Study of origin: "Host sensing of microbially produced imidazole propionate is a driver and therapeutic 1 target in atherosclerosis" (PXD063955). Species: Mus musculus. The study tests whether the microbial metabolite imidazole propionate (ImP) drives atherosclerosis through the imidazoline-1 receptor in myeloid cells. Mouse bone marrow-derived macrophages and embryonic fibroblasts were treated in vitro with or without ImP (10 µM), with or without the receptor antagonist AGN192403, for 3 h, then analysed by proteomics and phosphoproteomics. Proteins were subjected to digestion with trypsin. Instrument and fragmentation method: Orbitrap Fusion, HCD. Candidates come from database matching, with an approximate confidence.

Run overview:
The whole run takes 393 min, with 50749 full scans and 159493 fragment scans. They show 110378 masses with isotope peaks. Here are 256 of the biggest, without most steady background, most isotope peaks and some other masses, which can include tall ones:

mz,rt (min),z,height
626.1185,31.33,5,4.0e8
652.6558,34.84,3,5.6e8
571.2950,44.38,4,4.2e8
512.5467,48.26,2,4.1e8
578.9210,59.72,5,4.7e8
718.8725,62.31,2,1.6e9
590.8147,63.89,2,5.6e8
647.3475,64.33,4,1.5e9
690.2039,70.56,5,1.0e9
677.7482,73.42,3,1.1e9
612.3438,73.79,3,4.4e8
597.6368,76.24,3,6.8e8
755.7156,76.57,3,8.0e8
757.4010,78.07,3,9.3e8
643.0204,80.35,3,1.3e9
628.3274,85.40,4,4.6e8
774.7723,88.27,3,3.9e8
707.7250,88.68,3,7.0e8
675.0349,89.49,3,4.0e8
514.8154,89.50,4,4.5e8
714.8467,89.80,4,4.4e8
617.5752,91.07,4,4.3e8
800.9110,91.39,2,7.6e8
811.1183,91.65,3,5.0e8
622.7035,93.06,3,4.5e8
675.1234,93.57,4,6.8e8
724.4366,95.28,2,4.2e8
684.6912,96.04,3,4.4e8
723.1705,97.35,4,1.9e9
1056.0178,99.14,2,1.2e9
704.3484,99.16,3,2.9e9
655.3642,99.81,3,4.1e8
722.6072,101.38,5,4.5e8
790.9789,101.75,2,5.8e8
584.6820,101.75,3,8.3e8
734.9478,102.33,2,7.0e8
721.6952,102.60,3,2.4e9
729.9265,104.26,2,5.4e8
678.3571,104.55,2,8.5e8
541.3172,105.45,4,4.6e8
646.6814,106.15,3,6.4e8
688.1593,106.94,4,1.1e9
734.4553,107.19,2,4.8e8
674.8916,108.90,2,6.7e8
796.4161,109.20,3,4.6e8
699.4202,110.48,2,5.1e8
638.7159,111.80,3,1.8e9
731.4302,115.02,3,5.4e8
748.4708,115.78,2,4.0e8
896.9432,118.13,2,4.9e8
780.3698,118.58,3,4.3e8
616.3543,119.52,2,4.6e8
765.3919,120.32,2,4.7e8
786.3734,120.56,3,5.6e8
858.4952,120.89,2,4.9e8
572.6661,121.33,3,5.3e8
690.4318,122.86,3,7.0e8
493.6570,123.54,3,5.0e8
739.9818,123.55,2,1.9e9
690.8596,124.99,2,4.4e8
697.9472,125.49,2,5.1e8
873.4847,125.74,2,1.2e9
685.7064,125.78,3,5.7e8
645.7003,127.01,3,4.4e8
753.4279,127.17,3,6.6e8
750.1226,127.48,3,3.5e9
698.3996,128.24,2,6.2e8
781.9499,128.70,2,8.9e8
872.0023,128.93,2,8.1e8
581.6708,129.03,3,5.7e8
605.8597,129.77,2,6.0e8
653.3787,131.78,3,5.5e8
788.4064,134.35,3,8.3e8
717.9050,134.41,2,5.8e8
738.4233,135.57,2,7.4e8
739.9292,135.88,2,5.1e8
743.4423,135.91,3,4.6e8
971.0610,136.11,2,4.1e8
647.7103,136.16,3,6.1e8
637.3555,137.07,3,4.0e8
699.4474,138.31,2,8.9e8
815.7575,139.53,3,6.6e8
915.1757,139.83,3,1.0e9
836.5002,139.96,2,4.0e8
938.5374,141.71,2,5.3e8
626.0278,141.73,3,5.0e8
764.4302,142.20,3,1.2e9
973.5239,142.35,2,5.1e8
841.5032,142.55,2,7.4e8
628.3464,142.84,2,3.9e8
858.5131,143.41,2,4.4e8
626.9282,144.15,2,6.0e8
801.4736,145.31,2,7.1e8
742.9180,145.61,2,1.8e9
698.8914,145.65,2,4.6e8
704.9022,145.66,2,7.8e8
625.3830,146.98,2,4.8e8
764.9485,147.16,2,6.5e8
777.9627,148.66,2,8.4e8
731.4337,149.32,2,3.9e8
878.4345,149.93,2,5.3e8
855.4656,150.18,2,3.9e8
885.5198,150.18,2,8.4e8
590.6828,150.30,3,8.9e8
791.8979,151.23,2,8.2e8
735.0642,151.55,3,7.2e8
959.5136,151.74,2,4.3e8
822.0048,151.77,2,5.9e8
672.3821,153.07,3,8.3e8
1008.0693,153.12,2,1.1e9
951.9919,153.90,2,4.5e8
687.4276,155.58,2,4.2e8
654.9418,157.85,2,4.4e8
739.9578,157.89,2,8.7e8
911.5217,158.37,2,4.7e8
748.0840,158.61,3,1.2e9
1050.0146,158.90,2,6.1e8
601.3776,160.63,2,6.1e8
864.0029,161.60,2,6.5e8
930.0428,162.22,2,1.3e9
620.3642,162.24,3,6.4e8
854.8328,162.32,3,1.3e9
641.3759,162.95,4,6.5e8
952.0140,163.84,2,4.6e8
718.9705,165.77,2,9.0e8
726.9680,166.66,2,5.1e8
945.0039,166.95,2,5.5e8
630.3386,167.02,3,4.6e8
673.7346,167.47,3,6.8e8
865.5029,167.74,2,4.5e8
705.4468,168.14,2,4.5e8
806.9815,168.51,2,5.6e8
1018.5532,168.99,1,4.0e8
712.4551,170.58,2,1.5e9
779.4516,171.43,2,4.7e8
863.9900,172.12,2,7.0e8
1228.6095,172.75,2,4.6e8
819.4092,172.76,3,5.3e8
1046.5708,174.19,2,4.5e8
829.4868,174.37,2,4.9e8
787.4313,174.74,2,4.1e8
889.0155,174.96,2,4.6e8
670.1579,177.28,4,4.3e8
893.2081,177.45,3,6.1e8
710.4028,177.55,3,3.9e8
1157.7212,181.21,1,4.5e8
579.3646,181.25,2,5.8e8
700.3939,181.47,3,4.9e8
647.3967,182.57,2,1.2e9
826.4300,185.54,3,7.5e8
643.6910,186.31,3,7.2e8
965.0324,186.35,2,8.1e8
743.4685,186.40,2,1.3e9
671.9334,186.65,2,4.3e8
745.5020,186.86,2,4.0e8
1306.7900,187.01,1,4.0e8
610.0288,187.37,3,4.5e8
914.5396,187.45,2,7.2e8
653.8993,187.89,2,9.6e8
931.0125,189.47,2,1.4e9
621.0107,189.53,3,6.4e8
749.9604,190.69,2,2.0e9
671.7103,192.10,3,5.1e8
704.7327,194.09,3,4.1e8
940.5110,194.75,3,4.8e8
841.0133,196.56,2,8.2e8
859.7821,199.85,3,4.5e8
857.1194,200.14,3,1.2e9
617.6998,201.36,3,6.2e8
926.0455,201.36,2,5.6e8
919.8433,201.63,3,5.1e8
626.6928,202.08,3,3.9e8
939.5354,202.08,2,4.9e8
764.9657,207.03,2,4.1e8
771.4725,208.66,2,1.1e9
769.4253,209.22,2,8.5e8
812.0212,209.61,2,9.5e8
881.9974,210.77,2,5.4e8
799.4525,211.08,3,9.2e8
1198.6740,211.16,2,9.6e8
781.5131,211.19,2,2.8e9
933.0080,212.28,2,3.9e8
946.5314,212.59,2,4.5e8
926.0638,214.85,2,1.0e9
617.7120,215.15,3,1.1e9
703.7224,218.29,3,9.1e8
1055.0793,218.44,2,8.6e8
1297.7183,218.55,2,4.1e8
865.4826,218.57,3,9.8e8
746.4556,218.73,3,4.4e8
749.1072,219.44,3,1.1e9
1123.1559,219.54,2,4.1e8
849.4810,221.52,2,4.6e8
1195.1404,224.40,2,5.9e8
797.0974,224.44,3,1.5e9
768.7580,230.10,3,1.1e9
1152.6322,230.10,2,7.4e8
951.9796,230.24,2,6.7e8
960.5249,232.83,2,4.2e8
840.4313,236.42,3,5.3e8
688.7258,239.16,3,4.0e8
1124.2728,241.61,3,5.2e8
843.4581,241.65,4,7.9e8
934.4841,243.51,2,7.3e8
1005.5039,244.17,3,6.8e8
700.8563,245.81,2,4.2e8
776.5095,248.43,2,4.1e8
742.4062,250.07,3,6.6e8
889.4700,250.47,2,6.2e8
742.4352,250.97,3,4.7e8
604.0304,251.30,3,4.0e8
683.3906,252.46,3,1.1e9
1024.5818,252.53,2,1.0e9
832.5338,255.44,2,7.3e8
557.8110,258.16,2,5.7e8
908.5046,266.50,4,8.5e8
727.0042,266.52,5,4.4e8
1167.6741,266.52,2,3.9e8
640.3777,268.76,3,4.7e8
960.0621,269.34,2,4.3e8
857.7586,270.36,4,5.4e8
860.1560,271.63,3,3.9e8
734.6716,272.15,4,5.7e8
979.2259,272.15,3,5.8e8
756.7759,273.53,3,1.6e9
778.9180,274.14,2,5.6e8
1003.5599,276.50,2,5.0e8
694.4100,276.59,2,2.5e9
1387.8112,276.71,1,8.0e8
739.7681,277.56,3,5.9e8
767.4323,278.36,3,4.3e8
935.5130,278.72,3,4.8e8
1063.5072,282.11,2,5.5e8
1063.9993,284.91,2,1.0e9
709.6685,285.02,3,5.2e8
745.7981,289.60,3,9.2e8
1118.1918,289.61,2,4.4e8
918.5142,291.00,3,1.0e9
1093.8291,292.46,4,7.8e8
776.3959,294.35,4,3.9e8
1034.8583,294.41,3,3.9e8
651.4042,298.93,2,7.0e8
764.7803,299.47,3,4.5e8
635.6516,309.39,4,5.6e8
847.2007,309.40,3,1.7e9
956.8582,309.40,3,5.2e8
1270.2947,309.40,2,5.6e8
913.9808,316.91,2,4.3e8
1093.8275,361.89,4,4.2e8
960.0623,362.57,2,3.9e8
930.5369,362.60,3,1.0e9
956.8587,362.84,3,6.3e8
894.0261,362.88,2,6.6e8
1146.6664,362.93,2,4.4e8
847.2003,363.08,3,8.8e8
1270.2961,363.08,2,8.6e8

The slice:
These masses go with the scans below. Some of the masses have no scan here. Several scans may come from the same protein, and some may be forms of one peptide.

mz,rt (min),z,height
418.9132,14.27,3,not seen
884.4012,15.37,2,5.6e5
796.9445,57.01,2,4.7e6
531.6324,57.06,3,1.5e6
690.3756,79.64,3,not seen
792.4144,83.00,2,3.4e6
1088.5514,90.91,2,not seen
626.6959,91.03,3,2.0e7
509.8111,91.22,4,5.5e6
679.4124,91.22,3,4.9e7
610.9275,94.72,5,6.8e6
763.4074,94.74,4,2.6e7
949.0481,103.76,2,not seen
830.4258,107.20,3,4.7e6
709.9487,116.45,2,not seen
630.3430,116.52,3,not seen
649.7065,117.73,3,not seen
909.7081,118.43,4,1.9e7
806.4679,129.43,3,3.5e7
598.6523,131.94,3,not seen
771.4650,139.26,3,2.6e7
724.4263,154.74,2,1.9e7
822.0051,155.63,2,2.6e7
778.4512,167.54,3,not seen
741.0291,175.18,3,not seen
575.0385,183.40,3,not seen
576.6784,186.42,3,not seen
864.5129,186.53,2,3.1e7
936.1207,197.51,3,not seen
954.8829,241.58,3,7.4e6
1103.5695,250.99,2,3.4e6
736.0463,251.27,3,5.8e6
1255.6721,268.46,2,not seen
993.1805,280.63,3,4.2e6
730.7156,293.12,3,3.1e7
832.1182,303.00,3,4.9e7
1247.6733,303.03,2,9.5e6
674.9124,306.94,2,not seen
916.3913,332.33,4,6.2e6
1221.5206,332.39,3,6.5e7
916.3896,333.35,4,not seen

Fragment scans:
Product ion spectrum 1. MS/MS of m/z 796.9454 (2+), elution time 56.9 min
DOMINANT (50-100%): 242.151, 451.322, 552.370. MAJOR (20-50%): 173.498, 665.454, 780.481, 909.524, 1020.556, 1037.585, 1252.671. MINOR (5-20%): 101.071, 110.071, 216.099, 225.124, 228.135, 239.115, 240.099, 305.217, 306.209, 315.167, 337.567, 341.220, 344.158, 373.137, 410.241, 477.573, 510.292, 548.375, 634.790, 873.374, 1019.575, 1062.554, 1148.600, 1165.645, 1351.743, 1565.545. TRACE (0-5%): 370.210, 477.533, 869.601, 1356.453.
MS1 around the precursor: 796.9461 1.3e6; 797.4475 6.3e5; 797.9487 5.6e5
Annotation: imm(Q) 101.071 | internal SQ 216.099 | b2-NH3 225.124 | internal QV 228.135 | b2 242.151 | cleaved tag 305.217 | internal QVS 315.167 | b3 341.220 | internal SQQ 344.158 | internal QED 373.137 | b4-H2O 410.241 | y1 451.322 | y6-H2O^2 510.292 | y2 552.370 | y3 665.454 | y4 780.481 | y5 909.524 | y6-H2O 1019.575 | y6-NH3 1020.556 | y6 1037.585 | y7 1165.645 | y8 1252.671 | y9 1351.743
First choice: LQVSQQEDITK[TMTpro]
Posterior probability: 99%
Protein: Inositol monophosphatase 1 (Impa1, O55023)

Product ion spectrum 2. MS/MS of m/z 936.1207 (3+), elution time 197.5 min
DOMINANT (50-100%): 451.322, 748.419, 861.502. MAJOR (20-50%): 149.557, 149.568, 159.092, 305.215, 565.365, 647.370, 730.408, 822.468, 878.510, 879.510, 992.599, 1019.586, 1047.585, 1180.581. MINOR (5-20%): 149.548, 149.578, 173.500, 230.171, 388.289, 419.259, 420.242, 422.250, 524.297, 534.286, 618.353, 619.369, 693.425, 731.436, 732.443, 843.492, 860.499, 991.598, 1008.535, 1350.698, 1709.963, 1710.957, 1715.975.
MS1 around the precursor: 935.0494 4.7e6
Annotation: nothing assigned
First choice: unassigned

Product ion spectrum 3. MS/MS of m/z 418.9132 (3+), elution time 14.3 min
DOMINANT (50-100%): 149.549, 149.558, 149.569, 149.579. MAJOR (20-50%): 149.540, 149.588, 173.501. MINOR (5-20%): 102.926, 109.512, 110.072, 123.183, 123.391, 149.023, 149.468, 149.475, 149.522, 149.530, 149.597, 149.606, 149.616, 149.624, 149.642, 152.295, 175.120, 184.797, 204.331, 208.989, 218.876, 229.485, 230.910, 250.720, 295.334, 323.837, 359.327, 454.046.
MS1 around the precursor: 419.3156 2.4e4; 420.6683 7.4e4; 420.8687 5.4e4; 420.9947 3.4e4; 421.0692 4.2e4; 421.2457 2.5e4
Annotation: nothing assigned
First choice: no confident match

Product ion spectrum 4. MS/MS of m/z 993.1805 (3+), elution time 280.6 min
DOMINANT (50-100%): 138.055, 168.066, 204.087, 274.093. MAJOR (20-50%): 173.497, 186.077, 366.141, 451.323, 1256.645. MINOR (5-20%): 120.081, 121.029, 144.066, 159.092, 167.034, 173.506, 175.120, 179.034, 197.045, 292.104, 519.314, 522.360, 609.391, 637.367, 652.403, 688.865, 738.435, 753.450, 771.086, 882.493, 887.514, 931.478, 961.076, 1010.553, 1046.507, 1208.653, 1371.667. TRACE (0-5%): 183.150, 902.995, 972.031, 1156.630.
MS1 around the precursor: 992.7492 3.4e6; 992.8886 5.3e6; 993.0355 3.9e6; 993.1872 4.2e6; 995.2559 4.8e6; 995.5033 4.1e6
Annotation: imm(F) 120.081 | imm(W) 159.092 | y1 175.120 | b3 652.403 | b4 753.450 | b5 882.493 | y8 931.478 | b6 1010.553 | y9 1046.507 | b8 1208.653 | y11 1256.645 | y12 1371.667
First choice: [TMTpro]-TVFTEQPTWVIDPIDGTTNFVHR
Posterior probability: 90%
Protein: a variant or close relative of Inositol monophosphatase 1 (Impa1, O55023)

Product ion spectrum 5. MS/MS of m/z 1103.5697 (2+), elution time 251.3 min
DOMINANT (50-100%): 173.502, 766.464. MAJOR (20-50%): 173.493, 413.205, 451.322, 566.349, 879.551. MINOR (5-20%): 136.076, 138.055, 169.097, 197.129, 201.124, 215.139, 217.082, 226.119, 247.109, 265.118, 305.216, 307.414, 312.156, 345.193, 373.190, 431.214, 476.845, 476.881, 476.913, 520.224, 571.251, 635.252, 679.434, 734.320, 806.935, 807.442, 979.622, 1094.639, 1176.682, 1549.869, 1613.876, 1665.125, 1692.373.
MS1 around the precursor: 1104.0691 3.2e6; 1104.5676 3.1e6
Annotation: imm(Y) 136.076 | internal PA 169.097 | internal IT-H2O 197.129 | internal IS 201.124 | internal IT 215.139 | b2 217.082 | internal PAG 226.119 | internal TY-H2O 247.109 | internal TY 265.118 | cleaved tag 305.216 | b3-H2O 312.156 | internal PAGF 373.190 | b4-H2O 413.205 | b4 431.214 | y1 451.322 | internal PAGFM[Oxidation] 520.224 | y2 566.349 | internal PAGFM[Oxidation]D 635.252 | y3 679.434 | y4 766.464 | y12^2 806.935 | y12^2 M+1 807.442 | y5 879.551 | y8-CH4SO 1176.682
First choice: TDITYPAGFM[Oxidation]DVISIDK[TMTpro]
Posterior probability: 95%
Protein: Small ribosomal subunit protein eS4 (Rps4x, P62702)

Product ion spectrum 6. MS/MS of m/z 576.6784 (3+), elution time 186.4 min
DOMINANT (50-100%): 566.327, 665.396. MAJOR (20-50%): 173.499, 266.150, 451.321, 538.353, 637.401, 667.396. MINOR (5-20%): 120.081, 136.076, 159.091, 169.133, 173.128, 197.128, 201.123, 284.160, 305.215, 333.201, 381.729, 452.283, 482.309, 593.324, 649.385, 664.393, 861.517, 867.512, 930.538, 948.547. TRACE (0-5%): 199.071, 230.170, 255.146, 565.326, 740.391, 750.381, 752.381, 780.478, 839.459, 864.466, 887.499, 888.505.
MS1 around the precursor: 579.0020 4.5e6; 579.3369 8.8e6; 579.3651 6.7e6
Annotation: imm(F) 120.081 | internal VP-CO 169.133 | internal SL-CO 173.128 | internal VP 197.128 | internal SL 201.123 | internal PVS-H2O 266.150 | internal PVS 284.160 | cleaved tag 305.215 | y1 451.321 | b1 452.283 | y2 538.353 | b2 566.327 | a3 637.401 | y3-H2O 649.385 | b3 665.396 | y3 667.396 | y4 780.478 | b5 861.517 | y5 867.512 | b6-H2O 930.538 | b6 948.547
First choice: [TMTpro]-FNVPVSLESK[TMTpro]
Posterior probability: 99%
Protein: SAP domain-containing ribonucleoprotein (Sarnp, Q9D1J3)

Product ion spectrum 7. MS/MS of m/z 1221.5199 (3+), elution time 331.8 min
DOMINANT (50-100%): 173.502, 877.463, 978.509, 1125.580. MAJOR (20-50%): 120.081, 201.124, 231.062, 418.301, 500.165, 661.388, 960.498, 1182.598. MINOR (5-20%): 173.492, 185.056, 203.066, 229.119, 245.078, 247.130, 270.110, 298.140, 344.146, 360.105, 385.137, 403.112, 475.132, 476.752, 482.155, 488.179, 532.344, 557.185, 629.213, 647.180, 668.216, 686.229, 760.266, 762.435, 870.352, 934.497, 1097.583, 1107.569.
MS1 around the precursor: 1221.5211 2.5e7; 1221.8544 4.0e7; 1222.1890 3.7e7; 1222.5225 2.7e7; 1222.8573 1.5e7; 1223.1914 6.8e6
Annotation: imm(F) 120.081 | internal DD-CO 203.066 | y2-H2O 229.119 | internal DD 231.062 | internal DE 245.078 | y2 247.130 | internal PGD 270.110 | y3-H2O 344.146 | internal DDE 360.105 | internal PGDD 385.137 | internal GDDD 403.112 | b1 418.301 | internal DDDE 475.132 | internal PGDDD 500.165 | b2 532.344 | b3 661.388 | b4 762.435 | b5 877.463 | b6-H2O 960.498 | b6 978.509 | a7 1097.583 | b7-H2O 1107.569 | b7 1125.580 | b8 1182.598
First choice: [TMTpro]-INETDTFGPGDDDEIQFDDIGDDDEDIDDI
Posterior probability: 90%
Protein: Eukaryotic translation initiation factor 1A, X-chromosomal (Eif1ax, Q8BMJ3) (or a close relative)

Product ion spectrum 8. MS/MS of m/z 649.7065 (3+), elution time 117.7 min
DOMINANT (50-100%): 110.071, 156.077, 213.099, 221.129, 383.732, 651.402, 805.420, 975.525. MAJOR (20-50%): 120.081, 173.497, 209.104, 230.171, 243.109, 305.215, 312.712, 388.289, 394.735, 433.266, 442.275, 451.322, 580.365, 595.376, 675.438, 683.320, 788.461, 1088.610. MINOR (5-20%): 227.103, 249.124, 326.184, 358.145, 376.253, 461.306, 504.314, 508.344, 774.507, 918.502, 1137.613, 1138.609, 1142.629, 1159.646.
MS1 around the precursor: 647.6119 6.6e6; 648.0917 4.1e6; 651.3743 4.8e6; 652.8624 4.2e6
Annotation: imm(H) 110.071 | cleaved tag 305.215 | b1 376.253 | y4^2 394.735 | y1 451.322 | b2 504.314 | y2 580.365 | y3 651.402 | y4 788.461 | b4 805.420 | b5 918.502 | b6 975.525 | b7 1088.610 | b8-NH3 1142.629 | b8 1159.646
First choice: [TMTpro]-AQWDIGIAHAEK[TMTpro]
Posterior probability: 90%
Protein: Histone-lysine N-methyltransferase NSD3 (Nsd3, Q6P2L6)

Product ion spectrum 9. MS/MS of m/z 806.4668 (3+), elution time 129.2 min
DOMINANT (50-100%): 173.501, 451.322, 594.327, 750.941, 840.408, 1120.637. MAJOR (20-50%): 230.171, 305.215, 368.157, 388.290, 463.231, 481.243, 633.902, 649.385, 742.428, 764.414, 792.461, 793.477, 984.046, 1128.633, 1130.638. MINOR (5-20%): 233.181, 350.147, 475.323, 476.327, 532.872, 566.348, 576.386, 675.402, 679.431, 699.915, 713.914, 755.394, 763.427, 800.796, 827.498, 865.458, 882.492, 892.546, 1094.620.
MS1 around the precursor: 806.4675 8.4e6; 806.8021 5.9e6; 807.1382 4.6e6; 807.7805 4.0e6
Annotation: cleaved tag 305.215 | y1 451.322 | b2 475.323 | y2 566.348 | b4 649.385 | y3 679.431 | b9^2 763.427 | b5 764.414 | y4 793.477 | parent-NH3^3 800.796 | y9^2 827.498 | b6 865.458 | y5 892.546 | b13^2 984.046 | y7 1120.637
First choice: [TMTpro]-GLSSDTK[TMTpro]PMVNLDK[TMTpro]
Posterior probability: 99%
Protein: SAP domain-containing ribonucleoprotein (Sarnp, Q9D1J3)

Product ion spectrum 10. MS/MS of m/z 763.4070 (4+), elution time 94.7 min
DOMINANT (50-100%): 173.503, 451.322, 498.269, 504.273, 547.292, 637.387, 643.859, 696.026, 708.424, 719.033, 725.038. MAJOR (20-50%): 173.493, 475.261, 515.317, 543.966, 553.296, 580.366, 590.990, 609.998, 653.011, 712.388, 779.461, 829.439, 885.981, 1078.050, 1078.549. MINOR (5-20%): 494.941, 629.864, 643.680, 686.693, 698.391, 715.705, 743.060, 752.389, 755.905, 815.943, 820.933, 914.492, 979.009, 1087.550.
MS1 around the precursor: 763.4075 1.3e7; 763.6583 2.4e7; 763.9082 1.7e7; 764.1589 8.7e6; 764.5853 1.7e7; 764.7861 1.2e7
Annotation: y1 451.322 | b6^3 475.261 | b7^3 504.273 | b3^2 515.317 | b8^3 553.296 | y2 580.366 | b9^3 590.990 | b10^3 609.998 | y3 637.387 | b5^2 643.859 | b11^3 653.011 | b12^3 696.026 | y4 708.424 | b6^2 712.388 | b13^3 725.038 | b7^2 755.905 | y5 779.461 | b8-NH3^2 820.933 | b8^2 829.439 | b9^2 885.981 | b10^2 914.492 | b11^2 979.009 | b13-H2O^2 1078.050 | b13-H2O^2 M+1 1078.549
First choice: [TMTpro]-EK[TMTpro]YPC[Carbamidomethyl]HSFIGEESVAAGEK[TMTpro]
Posterior probability: 99%
Protein: Inositol monophosphatase 1 (Impa1, O55023)

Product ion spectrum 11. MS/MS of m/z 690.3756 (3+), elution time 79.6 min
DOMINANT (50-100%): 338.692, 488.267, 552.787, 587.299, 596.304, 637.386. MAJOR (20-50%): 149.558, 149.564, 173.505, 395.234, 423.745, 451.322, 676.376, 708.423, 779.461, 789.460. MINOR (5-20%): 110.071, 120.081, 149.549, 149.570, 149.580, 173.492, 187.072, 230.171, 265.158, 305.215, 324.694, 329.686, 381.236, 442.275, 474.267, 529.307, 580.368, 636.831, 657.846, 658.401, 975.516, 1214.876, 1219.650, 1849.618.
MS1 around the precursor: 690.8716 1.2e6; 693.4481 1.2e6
Relative to scan 10, the neutral mass is about 981.49 Da lighter. Shared peaks include that scan's y1, y2, y3, y4 and y5. Shifted by that mass, divided by the ion's charge: that scan's b7^2 to 265.158 (b2^2 here), b8^2 to 338.692 (b3^2 here), b9^2 to 395.234 (b4^2 here), b10^2 to 423.745 (b5^2 here), b11^2 to 488.267 (b6^2 here).
Annotation: imm(H) 110.071 | imm(F) 120.081 | internal GE 187.072 | b2^2 265.158 | cleaved tag 305.215 | b3-H2O^2 329.686 | b3^2 338.692 | b4^2 395.234 | b5^2 423.745 | b1 442.275 | y1 451.322 | b6^2 488.267 | b2 529.307 | b7^2 552.787 | y2 580.368 | b8-H2O^2 587.299 | b8^2 596.304 | b9-H2O^2 636.831 | y3 637.386 | b3 676.376 | y4 708.423 | y5 779.461 | b4 789.460
First choice: [TMTpro]-HSFIGEESVAAGEK[TMTpro]
Posterior probability: 99%
Protein: Inositol monophosphatase 1 (Impa1, O55023)

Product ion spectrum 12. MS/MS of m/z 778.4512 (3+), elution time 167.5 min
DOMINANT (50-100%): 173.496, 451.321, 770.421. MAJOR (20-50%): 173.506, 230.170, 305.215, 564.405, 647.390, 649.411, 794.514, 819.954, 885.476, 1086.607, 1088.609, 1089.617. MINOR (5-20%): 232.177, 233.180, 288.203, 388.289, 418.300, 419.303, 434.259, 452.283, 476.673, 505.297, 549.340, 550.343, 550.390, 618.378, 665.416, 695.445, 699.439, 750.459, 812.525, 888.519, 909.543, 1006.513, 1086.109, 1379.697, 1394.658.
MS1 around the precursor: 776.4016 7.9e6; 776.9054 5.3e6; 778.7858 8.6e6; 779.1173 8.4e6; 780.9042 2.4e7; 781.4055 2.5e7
Annotation: cleaved tag 305.215 | b1 434.259 | y1 451.321 | b2 505.297 | y2 564.405 | b3 618.378 | b6^2 647.390 | y3 695.445 | b8^2 770.421 | y4 794.514 | b9^2 819.954 | b10^2 885.476 | y5 909.543
First choice: [TMTpro]-EALK[TMTpro]NEMDVMIK[TMTpro]
Posterior probability: 99%
Protein: Inositol monophosphatase 1 (Impa1, O55023)

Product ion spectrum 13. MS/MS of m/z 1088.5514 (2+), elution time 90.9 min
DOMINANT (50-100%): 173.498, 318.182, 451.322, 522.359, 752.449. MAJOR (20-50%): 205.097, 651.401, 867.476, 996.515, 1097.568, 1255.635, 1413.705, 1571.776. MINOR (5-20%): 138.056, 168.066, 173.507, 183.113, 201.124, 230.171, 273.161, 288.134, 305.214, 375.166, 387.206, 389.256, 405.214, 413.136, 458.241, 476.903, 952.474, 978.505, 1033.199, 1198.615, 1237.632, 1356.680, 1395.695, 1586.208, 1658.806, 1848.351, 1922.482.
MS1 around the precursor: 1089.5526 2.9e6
Annotation: internal VT-H2O 183.113 | internal VT 201.124 | b2 205.097 | cleaved tag 305.214 | b3 318.182 | y1 451.322 | y2 522.359 | y3 651.401 | y4 752.449 | y5 867.476 | y6 996.515 | y7 1097.568 | y8 1198.615 | y9-H2O 1237.632 | y9 1255.635 | y10 1356.680 | y11-H2O 1395.695 | y11 1413.705 | y13 1571.776 | y14 1658.806
First choice: FGIVTSSAGTGTTEDTEAK[TMTpro]
Posterior probability: 99%
Protein: SAP domain-containing ribonucleoprotein (Sarnp, Q9D1J3)

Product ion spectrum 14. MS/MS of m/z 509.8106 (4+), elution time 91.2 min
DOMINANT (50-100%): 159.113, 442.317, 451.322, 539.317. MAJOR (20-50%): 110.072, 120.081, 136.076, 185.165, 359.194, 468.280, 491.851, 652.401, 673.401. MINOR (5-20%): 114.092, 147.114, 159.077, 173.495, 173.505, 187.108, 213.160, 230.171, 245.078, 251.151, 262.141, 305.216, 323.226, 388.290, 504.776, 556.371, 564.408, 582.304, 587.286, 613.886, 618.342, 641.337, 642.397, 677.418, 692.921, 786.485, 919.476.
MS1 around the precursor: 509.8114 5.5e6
Annotation: imm(Y) 136.076 | internal TG 159.077 | internal DE 245.078 | cleaved tag 305.216 | y2^2 442.317 | y1 451.322 | b1 468.280 | y3^2 491.851 | b2 539.317 | y4^2 556.371 | y5^2 613.886 | y6^2 642.397 | b3 652.401 | y7^2 692.921
First choice: [TMTpro]-YALTGDEVK[TMTpro]K[TMTpro]
Posterior probability: 99%
Protein: Small ribosomal subunit protein eS4 (Rps4x, P62702)

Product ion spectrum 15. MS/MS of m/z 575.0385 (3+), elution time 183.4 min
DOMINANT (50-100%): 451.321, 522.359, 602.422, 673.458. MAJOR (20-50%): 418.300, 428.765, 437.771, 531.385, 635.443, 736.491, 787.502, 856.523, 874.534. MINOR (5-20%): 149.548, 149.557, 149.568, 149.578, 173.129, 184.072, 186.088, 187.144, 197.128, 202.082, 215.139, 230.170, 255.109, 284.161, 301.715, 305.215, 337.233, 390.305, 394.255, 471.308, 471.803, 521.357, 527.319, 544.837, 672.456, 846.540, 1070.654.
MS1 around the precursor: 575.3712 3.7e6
Annotation: internal NS-H2O 184.072 | internal AN 186.088 | internal IT-CO 187.144 | internal IT-H2O 197.128 | internal NS 202.082 | internal IT 215.139 | cleaved tag 305.215 | a1 390.305 | b1 418.300 | y1 451.321 | y2 522.359 | b2 531.385 | b3 602.422 | y3 635.443 | b4 673.458 | y4 736.491 | b5 787.502 | a6 846.540 | b6-H2O 856.523 | b6 874.534 | b8-H2O 1070.654
First choice: [TMTpro]-IIAANSITLAK[TMTpro]
Posterior probability: 99%
Protein: Inositol monophosphatase 1 (Impa1, O55023)

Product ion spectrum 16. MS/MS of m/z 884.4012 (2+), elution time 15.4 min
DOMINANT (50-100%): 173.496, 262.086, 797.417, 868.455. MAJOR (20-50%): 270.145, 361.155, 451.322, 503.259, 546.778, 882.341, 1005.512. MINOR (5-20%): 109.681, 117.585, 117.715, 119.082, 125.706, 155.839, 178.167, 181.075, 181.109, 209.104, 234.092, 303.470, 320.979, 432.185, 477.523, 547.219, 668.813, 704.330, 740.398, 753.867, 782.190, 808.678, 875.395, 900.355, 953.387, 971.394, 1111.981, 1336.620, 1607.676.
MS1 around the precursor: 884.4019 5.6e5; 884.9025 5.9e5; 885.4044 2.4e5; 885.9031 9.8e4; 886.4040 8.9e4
Annotation: nothing assigned
First choice: not identified

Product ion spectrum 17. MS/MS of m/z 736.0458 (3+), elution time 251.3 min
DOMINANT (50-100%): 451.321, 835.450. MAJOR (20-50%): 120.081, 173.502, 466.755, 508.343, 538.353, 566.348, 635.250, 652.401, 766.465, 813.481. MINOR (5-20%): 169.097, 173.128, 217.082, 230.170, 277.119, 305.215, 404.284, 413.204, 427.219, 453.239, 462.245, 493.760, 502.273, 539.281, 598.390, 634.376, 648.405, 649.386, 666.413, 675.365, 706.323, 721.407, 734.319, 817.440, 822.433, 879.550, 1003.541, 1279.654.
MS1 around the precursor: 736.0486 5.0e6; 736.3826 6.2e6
The same neutral mass as scan 5, in a different charge state and at about the same time. The peaks in common include that scan's b2, y1, y2, y4 and y5.
Annotation: imm(F) 120.081 | b2 217.082 | cleaved tag 305.215 | b4-H2O 413.204 | y1 451.321 | y2 566.348 | internal PAGFM[Oxidation]D 635.250 | y4 766.465 | y5 879.550
First choice: TDITYPAGFM[Oxidation]DVISIDK[TMTpro]
Posterior probability: 85%
Protein: Small ribosomal subunit protein eS4 (Rps4x, P62702)

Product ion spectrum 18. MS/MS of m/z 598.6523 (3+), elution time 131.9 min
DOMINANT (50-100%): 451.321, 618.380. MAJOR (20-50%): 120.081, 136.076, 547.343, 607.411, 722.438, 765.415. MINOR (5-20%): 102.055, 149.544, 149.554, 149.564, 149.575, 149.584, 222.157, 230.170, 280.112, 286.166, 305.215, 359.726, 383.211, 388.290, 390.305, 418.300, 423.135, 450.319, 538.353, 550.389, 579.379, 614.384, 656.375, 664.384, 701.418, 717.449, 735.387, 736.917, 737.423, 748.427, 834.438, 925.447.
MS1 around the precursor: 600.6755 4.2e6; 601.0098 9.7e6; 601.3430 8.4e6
Annotation: imm(E) 102.055 | imm(F) 120.081 | cleaved tag 305.215 | a1 390.305 | b1 418.300 | internal C[Carbamidomethyl]FD 423.135 | y1 451.321 | b2 547.343 | y2 550.389 | y3 607.411 | b3 618.380 | b4-CH4SO 701.418 | y4 722.438 | a4 737.423 | b4 765.415 | b5 925.447
First choice: [TMTpro]-LEAM[Oxidation]C[Carbamidomethyl]FDGVK[TMTpro]
Posterior probability: 99%
Protein: Eukaryotic translation initiation factor 1A, X-chromosomal (Eif1ax, Q8BMJ3)

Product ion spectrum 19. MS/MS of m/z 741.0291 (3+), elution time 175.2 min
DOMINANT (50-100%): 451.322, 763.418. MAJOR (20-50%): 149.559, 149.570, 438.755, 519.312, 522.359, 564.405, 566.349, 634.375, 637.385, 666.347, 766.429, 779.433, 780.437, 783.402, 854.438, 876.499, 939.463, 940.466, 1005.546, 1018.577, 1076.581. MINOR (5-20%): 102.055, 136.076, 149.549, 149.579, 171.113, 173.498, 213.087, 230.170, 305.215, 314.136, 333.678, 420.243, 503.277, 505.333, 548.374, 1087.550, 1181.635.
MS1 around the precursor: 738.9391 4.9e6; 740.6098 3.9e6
Annotation: imm(E) 102.055 | cleaved tag 305.215 | y1 451.322 | b2 505.333 | y2 566.349 | b3 634.375 | b4 763.418 | y4 783.402 | y5 854.438 | b5 876.499 | b6 1005.546 | b7 1076.581
First choice: [TMTpro]-TVEEIEAC[Carbamidomethyl]MAGC[Carbamidomethyl]DK[TMTpro]
Posterior probability: 99%
Protein: Xaa-Pro dipeptidase (Pepd, Q11136)
Apparently also in the isolation window: [TMTpro]-DVM[Oxidation]IC[Carbamidomethyl]PDTSLEDAK[TMTpro] (3+, m/z 740.05): b2 519.312 | y2 522.359 | y3 637.385 | b3 666.347 | y4 766.429 | b4 779.433 | b5 939.463

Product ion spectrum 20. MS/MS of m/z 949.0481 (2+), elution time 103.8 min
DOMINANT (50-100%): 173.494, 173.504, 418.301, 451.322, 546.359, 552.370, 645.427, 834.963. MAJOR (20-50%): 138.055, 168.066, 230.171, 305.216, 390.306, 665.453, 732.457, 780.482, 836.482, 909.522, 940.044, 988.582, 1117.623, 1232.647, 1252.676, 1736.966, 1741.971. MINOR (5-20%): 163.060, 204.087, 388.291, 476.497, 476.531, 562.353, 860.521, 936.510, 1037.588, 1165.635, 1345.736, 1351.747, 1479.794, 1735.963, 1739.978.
Relative to scan 1, this peptide measures about 304.21 Da heavier. Recurring here: that scan's y2, y3, y4, y5, y6, y7, y8 and y9. Moved by the same mass: scan 1's b2 to 546.359, b3 to 645.427.
Annotation: cleaved tag 305.216 | a1 390.306 | b1 418.301 | y1 451.322 | b2 546.359 | y2 552.370 | b3 645.427 | y3 665.453 | b4 732.457 | y4 780.482 | b5 860.521 | y5 909.522 | parent-H2O^2 940.044 | b6 988.582 | y6 1037.588 | b7 1117.623 | y7 1165.635 | b8 1232.647 | y8 1252.676 | b9 1345.736 | y9 1351.747 | y10 1479.794
First choice: [TMTpro]-LQVSQQEDITK[TMTpro]
Posterior probability: 99%
Protein: Inositol monophosphatase 1 (Impa1, O55023)

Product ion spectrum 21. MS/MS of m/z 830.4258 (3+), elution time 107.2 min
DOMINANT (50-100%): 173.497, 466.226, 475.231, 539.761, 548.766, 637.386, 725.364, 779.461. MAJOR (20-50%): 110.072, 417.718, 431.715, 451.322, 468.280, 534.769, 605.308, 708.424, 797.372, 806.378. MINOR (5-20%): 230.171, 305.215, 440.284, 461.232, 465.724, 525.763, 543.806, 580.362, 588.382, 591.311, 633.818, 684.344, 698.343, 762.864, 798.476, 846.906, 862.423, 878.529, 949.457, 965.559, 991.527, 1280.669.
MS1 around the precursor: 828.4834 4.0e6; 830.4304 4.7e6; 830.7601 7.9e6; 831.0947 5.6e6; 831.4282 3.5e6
Relative to scan 11, this peptide measures about 420.15 Da heavier. Shared peaks include scan 11's y1, y2, y3, y4 and y5. Moved by the same mass, divided by the ion's charge: that scan's b1 to 862.423 (b4 here), b2 to 949.457 (b5 here), b2^2 to 475.231 (b5^2 here), b3^2 to 548.766 (b6^2 here), b4^2 to 605.308 (b7^2 here).
Annotation: imm(H) 110.072 | cleaved tag 305.215 | b4^2 431.715 | a1 440.284 | y1 451.322 | b5-H2O^2 466.226 | b1 468.280 | b5^2 475.231 | b6-H2O^2 539.761 | b6^2 548.766 | y2 580.362 | b7^2 605.308 | b8^2 633.818 | y3 637.386 | b9^2 698.343 | y4 708.424 | b3 725.364 | b10^2 762.864 | y5 779.461 | b11-H2O^2 797.372 | b11^2 806.378 | b12-H2O^2 846.906 | b4 862.423 | y6 878.529 | b5 949.457 | y7 965.559 | y10 1280.669
First choice: [TMTpro]-YPC[Carbamidomethyl]HSFIGEESVAAGEK[TMTpro]
Posterior probability: 99%
Protein: Inositol monophosphatase 1 (Impa1, O55023)

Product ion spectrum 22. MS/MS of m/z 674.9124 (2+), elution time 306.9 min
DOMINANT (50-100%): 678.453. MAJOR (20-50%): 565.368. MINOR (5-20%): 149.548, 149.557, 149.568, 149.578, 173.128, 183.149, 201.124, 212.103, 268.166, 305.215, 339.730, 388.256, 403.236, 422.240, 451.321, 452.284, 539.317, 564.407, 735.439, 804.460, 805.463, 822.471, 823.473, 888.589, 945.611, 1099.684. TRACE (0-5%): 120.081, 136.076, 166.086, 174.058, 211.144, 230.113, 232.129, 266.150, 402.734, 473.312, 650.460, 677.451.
Annotation: imm(F) 120.081 | internal TV-CO 173.128 | internal LP-CO 183.149 | internal TV 201.124 | internal LP 211.144 | internal GAT-H2O 212.103 | internal GAT 230.113 | y2 232.129 | internal PIG 268.166 | cleaved tag 305.215 | b1 452.284 | internal PIGATV 539.317 | b2 565.368 | a3 650.460 | b3 678.453 | b5 888.589 | b6 945.611 | b8-H2O 1099.684
First choice: [TMTpro]-FILPIGATVN
Posterior probability: 99%
Protein: Neutral amino acid transporter A (Slc1a4, O35874) (or a close relative)

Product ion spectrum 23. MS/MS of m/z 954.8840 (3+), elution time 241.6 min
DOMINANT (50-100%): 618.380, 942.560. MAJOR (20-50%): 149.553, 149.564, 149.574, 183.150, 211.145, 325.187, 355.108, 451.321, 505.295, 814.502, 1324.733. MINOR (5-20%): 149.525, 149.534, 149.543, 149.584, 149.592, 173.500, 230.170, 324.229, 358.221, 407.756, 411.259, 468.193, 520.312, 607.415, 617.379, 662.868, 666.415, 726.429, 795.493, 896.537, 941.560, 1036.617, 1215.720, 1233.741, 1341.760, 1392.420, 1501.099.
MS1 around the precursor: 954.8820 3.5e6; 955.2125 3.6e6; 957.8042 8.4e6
Annotation: internal IP-CO 183.150 | internal IP 211.145 | internal PIL 324.229 | internal PVQ 325.187 | internal PILS 411.259 | y1 451.321 | b2 505.295 | y3 607.415 | b3 618.380 | y10^2 662.868 | y5 795.493 | b5 814.502 | y6 896.537 | b6 942.560 | y10 1324.733
First choice: [TMTpro]-EAIPVQPILSSVPTTETSTGVK[TMTpro]
Posterior probability: 90%
Protein: Histone-lysine N-methyltransferase NSD3 (Nsd3, Q6P2L6)

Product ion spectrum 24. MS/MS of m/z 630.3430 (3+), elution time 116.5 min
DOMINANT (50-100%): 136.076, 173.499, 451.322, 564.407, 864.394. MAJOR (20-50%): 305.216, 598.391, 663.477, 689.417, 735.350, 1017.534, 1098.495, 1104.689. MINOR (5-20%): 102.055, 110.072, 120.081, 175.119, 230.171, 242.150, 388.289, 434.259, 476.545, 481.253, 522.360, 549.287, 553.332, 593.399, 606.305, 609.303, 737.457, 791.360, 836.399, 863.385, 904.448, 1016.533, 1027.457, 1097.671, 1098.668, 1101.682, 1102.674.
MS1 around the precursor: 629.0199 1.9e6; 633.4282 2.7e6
Annotation: imm(E) 102.055 | imm(Y) 136.076 | cleaved tag 305.216 | b1 434.259 | y1 451.322 | b2 549.287 | y2 564.407 | b3 606.305 | y3 663.477 | b4 735.350 | a5 836.399 | b5 864.394 | b6 1027.457 | b7 1098.495
First choice: [TMTpro]-EDGQ[Deamidated]EYAQVIK[TMTpro]
Posterior probability: 99%
Protein: Eukaryotic translation initiation factor 1A, X-chromosomal (Eif1ax, Q8BMJ3) (or a close relative)

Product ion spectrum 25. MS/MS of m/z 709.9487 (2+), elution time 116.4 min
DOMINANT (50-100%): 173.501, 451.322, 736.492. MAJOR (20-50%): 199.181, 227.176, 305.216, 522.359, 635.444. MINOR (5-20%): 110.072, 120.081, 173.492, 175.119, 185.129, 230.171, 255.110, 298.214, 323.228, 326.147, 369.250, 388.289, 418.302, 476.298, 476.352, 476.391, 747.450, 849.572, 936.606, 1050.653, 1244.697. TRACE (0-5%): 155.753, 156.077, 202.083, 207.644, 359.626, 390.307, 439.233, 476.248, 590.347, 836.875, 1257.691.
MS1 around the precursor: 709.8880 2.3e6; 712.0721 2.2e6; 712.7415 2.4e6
Compared with scan 15, the neutral mass is about 304.21 Da lighter. The peaks in common include that scan's y1, y2, y3 and y4. Shifted by that mass: scan 15's b2 to 227.176, b3 to 298.214, b4 to 369.250.
Annotation: internal IA 185.129 | a2 199.181 | internal NS 202.083 | b2 227.176 | b3 298.214 | cleaved tag 305.216 | b4 369.250 | y1 451.322 | y2 522.359 | y3 635.444 | y4 736.492 | y5 849.572 | y6 936.606 | y7 1050.653
First choice: IIAANSITLAK[TMTpro]
Posterior probability: 99%
Protein: Inositol monophosphatase 1 (Impa1, O55023)

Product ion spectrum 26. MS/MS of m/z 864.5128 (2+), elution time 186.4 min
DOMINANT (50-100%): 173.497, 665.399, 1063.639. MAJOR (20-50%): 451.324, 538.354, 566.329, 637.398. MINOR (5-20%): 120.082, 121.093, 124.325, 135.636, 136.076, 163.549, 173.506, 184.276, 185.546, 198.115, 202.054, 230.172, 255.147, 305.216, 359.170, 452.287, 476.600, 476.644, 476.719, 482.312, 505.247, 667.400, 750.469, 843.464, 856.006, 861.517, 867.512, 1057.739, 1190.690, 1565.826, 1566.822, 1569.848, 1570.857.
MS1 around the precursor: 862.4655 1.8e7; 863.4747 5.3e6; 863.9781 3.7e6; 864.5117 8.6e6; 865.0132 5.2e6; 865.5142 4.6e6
Same neutral mass as scan 6, at another charge and at about the same time. Recurring here: that scan's b1, b2, b3, b5, y1, y2, y3 and y5.
Annotation: imm(F) 120.082 | cleaved tag 305.216 | y1 451.324 | b1 452.287 | y2 538.354 | b2 566.329 | a3 637.398 | b3 665.399 | y3 667.400 | parent-NH3^2 856.006 | b5 861.517 | y5 867.512 | y7 1063.639 | b8 1190.690
First choice: [TMTpro]-FNVPVSLESK[TMTpro]
Posterior probability: 99%
Protein: SAP domain-containing ribonucleoprotein (Sarnp, Q9D1J3)

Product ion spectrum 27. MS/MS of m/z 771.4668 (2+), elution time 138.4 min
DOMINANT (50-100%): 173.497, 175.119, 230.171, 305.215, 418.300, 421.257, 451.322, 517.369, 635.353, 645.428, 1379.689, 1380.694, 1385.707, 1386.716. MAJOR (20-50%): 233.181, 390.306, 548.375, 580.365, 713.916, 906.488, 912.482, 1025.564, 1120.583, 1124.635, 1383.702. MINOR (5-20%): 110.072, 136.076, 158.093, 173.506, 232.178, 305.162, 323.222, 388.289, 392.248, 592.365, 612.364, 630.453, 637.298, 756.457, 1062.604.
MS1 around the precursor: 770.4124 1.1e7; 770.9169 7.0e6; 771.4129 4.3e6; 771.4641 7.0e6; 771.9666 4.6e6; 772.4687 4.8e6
Annotation: cleaved tag 305.215 | a1 390.306 | b1 418.300 | y1 451.322 | b2 517.369 | y2 580.365 | b3 630.453 | y5 912.482 | y6 1025.564 | y7 1124.635
First choice: [TMTpro]-IVLSNMEK[TMTpro]
Posterior probability: 99%
Protein: Inositol monophosphatase 1 (Impa1, O55023)

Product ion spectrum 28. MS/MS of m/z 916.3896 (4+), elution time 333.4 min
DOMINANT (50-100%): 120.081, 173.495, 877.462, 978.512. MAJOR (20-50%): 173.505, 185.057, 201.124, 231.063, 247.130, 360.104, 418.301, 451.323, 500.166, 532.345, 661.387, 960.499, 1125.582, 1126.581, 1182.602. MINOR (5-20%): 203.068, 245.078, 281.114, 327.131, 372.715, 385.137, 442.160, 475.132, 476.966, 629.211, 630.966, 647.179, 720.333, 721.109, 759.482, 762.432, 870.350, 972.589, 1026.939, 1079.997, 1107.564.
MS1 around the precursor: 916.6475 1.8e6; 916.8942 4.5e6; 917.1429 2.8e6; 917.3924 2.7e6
The same neutral mass as scan 7, at another charge, but 2 min later. Recurring here: scan 7's b2, b3, b4, b5, b6, b7, b8 and y2.
Annotation: imm(F) 120.081 | internal DD-CO 203.068 | internal DD 231.063 | internal DE 245.078 | y2 247.130 | internal GPGD 327.131 | internal DDE 360.104 | internal PGDD 385.137 | b1 418.301 | internal DDDE 475.132 | internal PGDDD 500.166 | b2 532.345 | internal PGDDDE 629.211 | b3 661.387 | b4 762.432 | b5 877.462 | b6-H2O 960.499 | b6 978.512 | b7-H2O 1107.564 | b7 1125.582 | b7 M+1 1126.581 | b8 1182.602
First choice: [TMTpro]-INETDTFGPGDDDEIQFDDIGDDDEDIDDI
Posterior probability: 90%
Protein: Eukaryotic translation initiation factor 1A, X-chromosomal (Eif1ax, Q8BMJ3) (or a close relative)

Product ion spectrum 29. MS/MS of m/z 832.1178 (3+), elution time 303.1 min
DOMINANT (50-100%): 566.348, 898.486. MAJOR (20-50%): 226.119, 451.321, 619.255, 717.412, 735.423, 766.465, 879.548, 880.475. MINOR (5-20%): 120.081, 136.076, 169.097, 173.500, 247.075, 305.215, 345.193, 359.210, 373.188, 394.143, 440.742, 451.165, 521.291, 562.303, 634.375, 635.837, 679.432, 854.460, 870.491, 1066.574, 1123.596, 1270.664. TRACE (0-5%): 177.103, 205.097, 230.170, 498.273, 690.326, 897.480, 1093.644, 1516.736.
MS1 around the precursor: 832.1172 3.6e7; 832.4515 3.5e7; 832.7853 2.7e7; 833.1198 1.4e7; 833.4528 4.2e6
Against scan 5, this peptide measures about 288.21 Da heavier. Recurring here: that scan's y1, y2, y3, y4 and y5.
Annotation: imm(F) 120.081 | imm(Y) 136.076 | internal PA 169.097 | internal GF-CO 177.103 | internal GF 205.097 | internal PAG 226.119 | internal MD 247.075 | cleaved tag 305.215 | internal PAGF 373.188 | internal FMD 394.143 | internal GFMD 451.165 | y1 451.321 | b2 521.291 | y2 566.348 | internal PAGFMD 619.255 | b3 634.375 | y3 679.432 | b4-H2O 717.412 | b4 735.423 | y4 766.465 | a5 870.491 | y5 879.548 | y13^2 880.475 | b5 898.486 | b7 1066.574 | y7 1093.644 | b8 1123.596 | b9 1270.664 | b11 1516.736
First choice: [TMTpro]-TDITYPAGFMDVISIDK[TMTpro]
Posterior probability: 99%
Protein: Small ribosomal subunit protein eS4 (Rps4x, P62702)

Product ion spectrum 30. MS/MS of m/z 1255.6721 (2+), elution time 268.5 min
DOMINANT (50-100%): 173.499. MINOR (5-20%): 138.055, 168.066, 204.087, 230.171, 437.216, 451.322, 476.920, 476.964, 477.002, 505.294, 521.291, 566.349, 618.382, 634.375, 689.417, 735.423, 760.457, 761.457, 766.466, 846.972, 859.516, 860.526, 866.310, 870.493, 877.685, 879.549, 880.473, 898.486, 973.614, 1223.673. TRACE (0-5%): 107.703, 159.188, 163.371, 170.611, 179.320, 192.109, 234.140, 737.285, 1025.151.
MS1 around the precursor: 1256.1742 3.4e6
Against scan 5, this peptide measures about 304.20 Da heavier. The peaks in common include that scan's y1, y2, y4 and y5. Moved by the same mass: that scan's b2 to 521.291, b4 to 735.423.
Annotation: y1 451.322 | b2 521.291 | y2 566.349 | b3 634.375 | b4 735.423 | y4 766.466 | a5 870.493 | y5 879.549 | b5-H2O 880.473 | b5 898.486 | parent-CH4SO^2 1223.673
First choice: [TMTpro]-TDITYPAGFM[Oxidation]DVISIDK[TMTpro]
Posterior probability: 99%
Protein: Small ribosomal subunit protein eS4 (Rps4x, P62702)

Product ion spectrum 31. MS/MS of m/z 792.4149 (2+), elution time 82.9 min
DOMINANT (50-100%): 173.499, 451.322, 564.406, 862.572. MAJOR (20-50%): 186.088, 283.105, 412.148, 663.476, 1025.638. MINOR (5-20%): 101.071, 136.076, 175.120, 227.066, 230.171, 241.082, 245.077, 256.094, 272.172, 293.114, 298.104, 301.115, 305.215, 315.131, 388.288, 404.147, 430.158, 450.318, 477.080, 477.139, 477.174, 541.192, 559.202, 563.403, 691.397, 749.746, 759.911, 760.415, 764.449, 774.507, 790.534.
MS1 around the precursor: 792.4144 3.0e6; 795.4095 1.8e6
Relative to scan 24, this peptide measures about 305.19 Da lighter. The peaks in common include scan 24's y1, y2 and y3. Moved by the same mass: that scan's b4 to 430.158, b5 to 559.202.
Annotation: imm(Q) 101.071 | imm(Y) 136.076 | internal GQ 186.088 | b2-H2O 227.066 | b2 245.077 | internal EY 293.114 | internal DGQ 301.115 | cleaved tag 305.215 | internal GQE 315.131 | b4-H2O 412.148 | b4 430.158 | y1 451.322 | b5-H2O 541.192 | b5 559.202 | y2 564.406 | y3 663.476 | y4-NH3 774.507 | y5 862.572 | y6 1025.638
First choice: EDGQEYAQVIK[TMTpro]
Posterior probability: 99%
Protein: Eukaryotic translation initiation factor 1A, X-chromosomal (Eif1ax, Q8BMJ3) (or a close relative)

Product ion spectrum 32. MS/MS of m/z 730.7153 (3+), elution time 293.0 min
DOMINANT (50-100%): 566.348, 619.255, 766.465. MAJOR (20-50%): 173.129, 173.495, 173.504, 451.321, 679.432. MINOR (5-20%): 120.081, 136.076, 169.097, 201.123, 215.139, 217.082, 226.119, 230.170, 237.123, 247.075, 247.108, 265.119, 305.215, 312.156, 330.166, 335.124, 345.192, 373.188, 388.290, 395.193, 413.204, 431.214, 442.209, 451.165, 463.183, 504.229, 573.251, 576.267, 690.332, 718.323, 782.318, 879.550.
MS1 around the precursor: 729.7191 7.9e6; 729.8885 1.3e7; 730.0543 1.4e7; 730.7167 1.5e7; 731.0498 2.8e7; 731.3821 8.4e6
Against scan 29, this peptide measures about 304.21 Da lighter. Recurring here: scan 29's y1, y2, y3, y4 and y5. Moved by the same mass: that scan's b2 to 217.082, b3 to 330.166, b4 to 431.214.
Annotation: imm(F) 120.081 | imm(Y) 136.076 | internal PA 169.097 | internal IS-CO 173.129 | internal IS 201.123 | internal IT 215.139 | b2 217.082 | internal PAG 226.119 | internal TY-CO 237.123 | internal MD 247.075 | internal TY-H2O 247.108 | internal TY 265.119 | cleaved tag 305.215 | b3-H2O 312.156 | b3 330.166 | internal PAGF 373.188 | b4-H2O 413.204 | b4 431.214 | internal GFMD 451.165 | y1 451.321 | internal PAGFM 504.229 | y2 566.348 | b5-H2O 576.267 | internal PAGFMD 619.255 | y3 679.432 | y4 766.465 | y5 879.550
First choice: TDITYPAGFMDVISIDK[TMTpro]
Posterior probability: 99%
Protein: Small ribosomal subunit protein eS4 (Rps4x, P62702)

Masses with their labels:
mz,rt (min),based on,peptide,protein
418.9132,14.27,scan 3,not assigned,-
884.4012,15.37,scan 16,not assigned,-
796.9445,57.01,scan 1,LQVSQQEDITK[TMTpro],Impa1
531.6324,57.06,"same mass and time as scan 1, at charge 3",LQVSQQEDITK[TMTpro],Impa1
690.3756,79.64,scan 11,[TMTpro]-HSFIGEESVAAGEK[TMTpro],Impa1
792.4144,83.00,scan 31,EDGQEYAQVIK[TMTpro],Eif1ax (or a close relative)
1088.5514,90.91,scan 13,FGIVTSSAGTGTTEDTEAK[TMTpro],Sarnp
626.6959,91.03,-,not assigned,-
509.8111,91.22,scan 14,[TMTpro]-YALTGDEVK[TMTpro]K[TMTpro],Rps4x
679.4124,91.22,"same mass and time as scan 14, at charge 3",[TMTpro]-YALTGDEVK[TMTpro]K[TMTpro],Rps4x
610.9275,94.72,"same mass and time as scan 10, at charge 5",[TMTpro]-EK[TMTpro]YPC[Carbamidomethyl]HSFIGEESVAAGEK[TMTpro],Impa1
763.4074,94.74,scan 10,[TMTpro]-EK[TMTpro]YPC[Carbamidomethyl]HSFIGEESVAAGEK[TMTpro],Impa1
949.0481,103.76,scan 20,[TMTpro]-LQVSQQEDITK[TMTpro],Impa1
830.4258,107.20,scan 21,[TMTpro]-YPC[Carbamidomethyl]HSFIGEESVAAGEK[TMTpro],Impa1
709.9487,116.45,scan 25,IIAANSITLAK[TMTpro],Impa1
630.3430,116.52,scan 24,[TMTpro]-EDGQ[Deamidated]EYAQVIK[TMTpro],Eif1ax (or a close relative)
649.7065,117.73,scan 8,[TMTpro]-AQWDIGIAHAEK[TMTpro],Nsd3
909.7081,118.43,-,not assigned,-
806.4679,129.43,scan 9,[TMTpro]-GLSSDTK[TMTpro]PMVNLDK[TMTpro],Sarnp
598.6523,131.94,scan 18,[TMTpro]-LEAM[Oxidation]C[Carbamidomethyl]FDGVK[TMTpro],Eif1ax
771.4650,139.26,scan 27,[TMTpro]-IVLSNMEK[TMTpro],Impa1
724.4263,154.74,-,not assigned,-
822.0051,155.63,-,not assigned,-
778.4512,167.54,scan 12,[TMTpro]-EALK[TMTpro]NEMDVMIK[TMTpro],Impa1
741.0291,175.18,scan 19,[TMTpro]-TVEEIEAC[Carbamidomethyl]MAGC[Carbamidomethyl]DK[TMTpro],Pepd
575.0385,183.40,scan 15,[TMTpro]-IIAANSITLAK[TMTpro],Impa1
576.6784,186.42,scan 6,[TMTpro]-FNVPVSLESK[TMTpro],Sarnp
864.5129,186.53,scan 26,[TMTpro]-FNVPVSLESK[TMTpro],Sarnp
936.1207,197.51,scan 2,not assigned,-
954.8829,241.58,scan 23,[TMTpro]-EAIPVQPILSSVPTTETSTGVK[TMTpro],Nsd3
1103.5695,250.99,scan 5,TDITYPAGFM[Oxidation]DVISIDK[TMTpro],Rps4x
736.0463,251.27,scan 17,TDITYPAGFM[Oxidation]DVISIDK[TMTpro],Rps4x
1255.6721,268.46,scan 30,[TMTpro]-TDITYPAGFM[Oxidation]DVISIDK[TMTpro],Rps4x
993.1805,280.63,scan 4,[TMTpro]-TVFTEQPTWVIDPIDGTTNFVHR,a variant or close relative of Impa1
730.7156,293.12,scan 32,TDITYPAGFMDVISIDK[TMTpro],Rps4x
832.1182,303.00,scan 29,[TMTpro]-TDITYPAGFMDVISIDK[TMTpro],Rps4x
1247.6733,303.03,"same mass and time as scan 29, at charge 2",[TMTpro]-TDITYPAGFMDVISIDK[TMTpro],Rps4x
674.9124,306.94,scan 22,[TMTpro]-FILPIGATVN,Slc1a4 (or a close relative)
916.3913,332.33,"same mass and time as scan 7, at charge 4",[TMTpro]-INETDTFGPGDDDEIQFDDIGDDDEDIDDI,Eif1ax (or a close relative)
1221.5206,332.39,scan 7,[TMTpro]-INETDTFGPGDDDEIQFDDIGDDDEDIDDI,Eif1ax (or a close relative)
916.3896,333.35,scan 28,[TMTpro]-INETDTFGPGDDDEIQFDDIGDDDEDIDDI,Eif1ax (or a close relative)

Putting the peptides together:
- Scans 1, 4, 10, 11, 12, 15, 20, 21, 25 and 27: 8 peptides of Inositol monophosphatase 1 (Impa1, O55023) or of its close relatives.
- Scans 5, 14, 17, 29, 30 and 32: 2 peptides of Small ribosomal subunit protein eS4 (Rps4x, P62702). These scans cover residues 54-63 and 78-94 of its 263 residues.
- Scans 6, 9, 13 and 26: 3 peptides of SAP domain-containing ribonucleoprotein (Sarnp, Q9D1J3). These scans cover residues 110-119, 136-149 and 181-199 of its 210 residues.
- Scans 7, 18, 24, 28 and 31: 3 peptides of Eukaryotic translation initiation factor 1A, X-chromosomal (Eif1ax, Q8BMJ3). These scans cover residues 30-40, 47-56 and 115-144 of its 144 residues. 2 of the peptides could also come from a close relative.
- Scans 8 and 23: 2 peptides of Histone-lysine N-methyltransferase NSD3 (Nsd3, Q6P2L6). These scans cover residues 246-267 and 366-377 of its 1439 residues.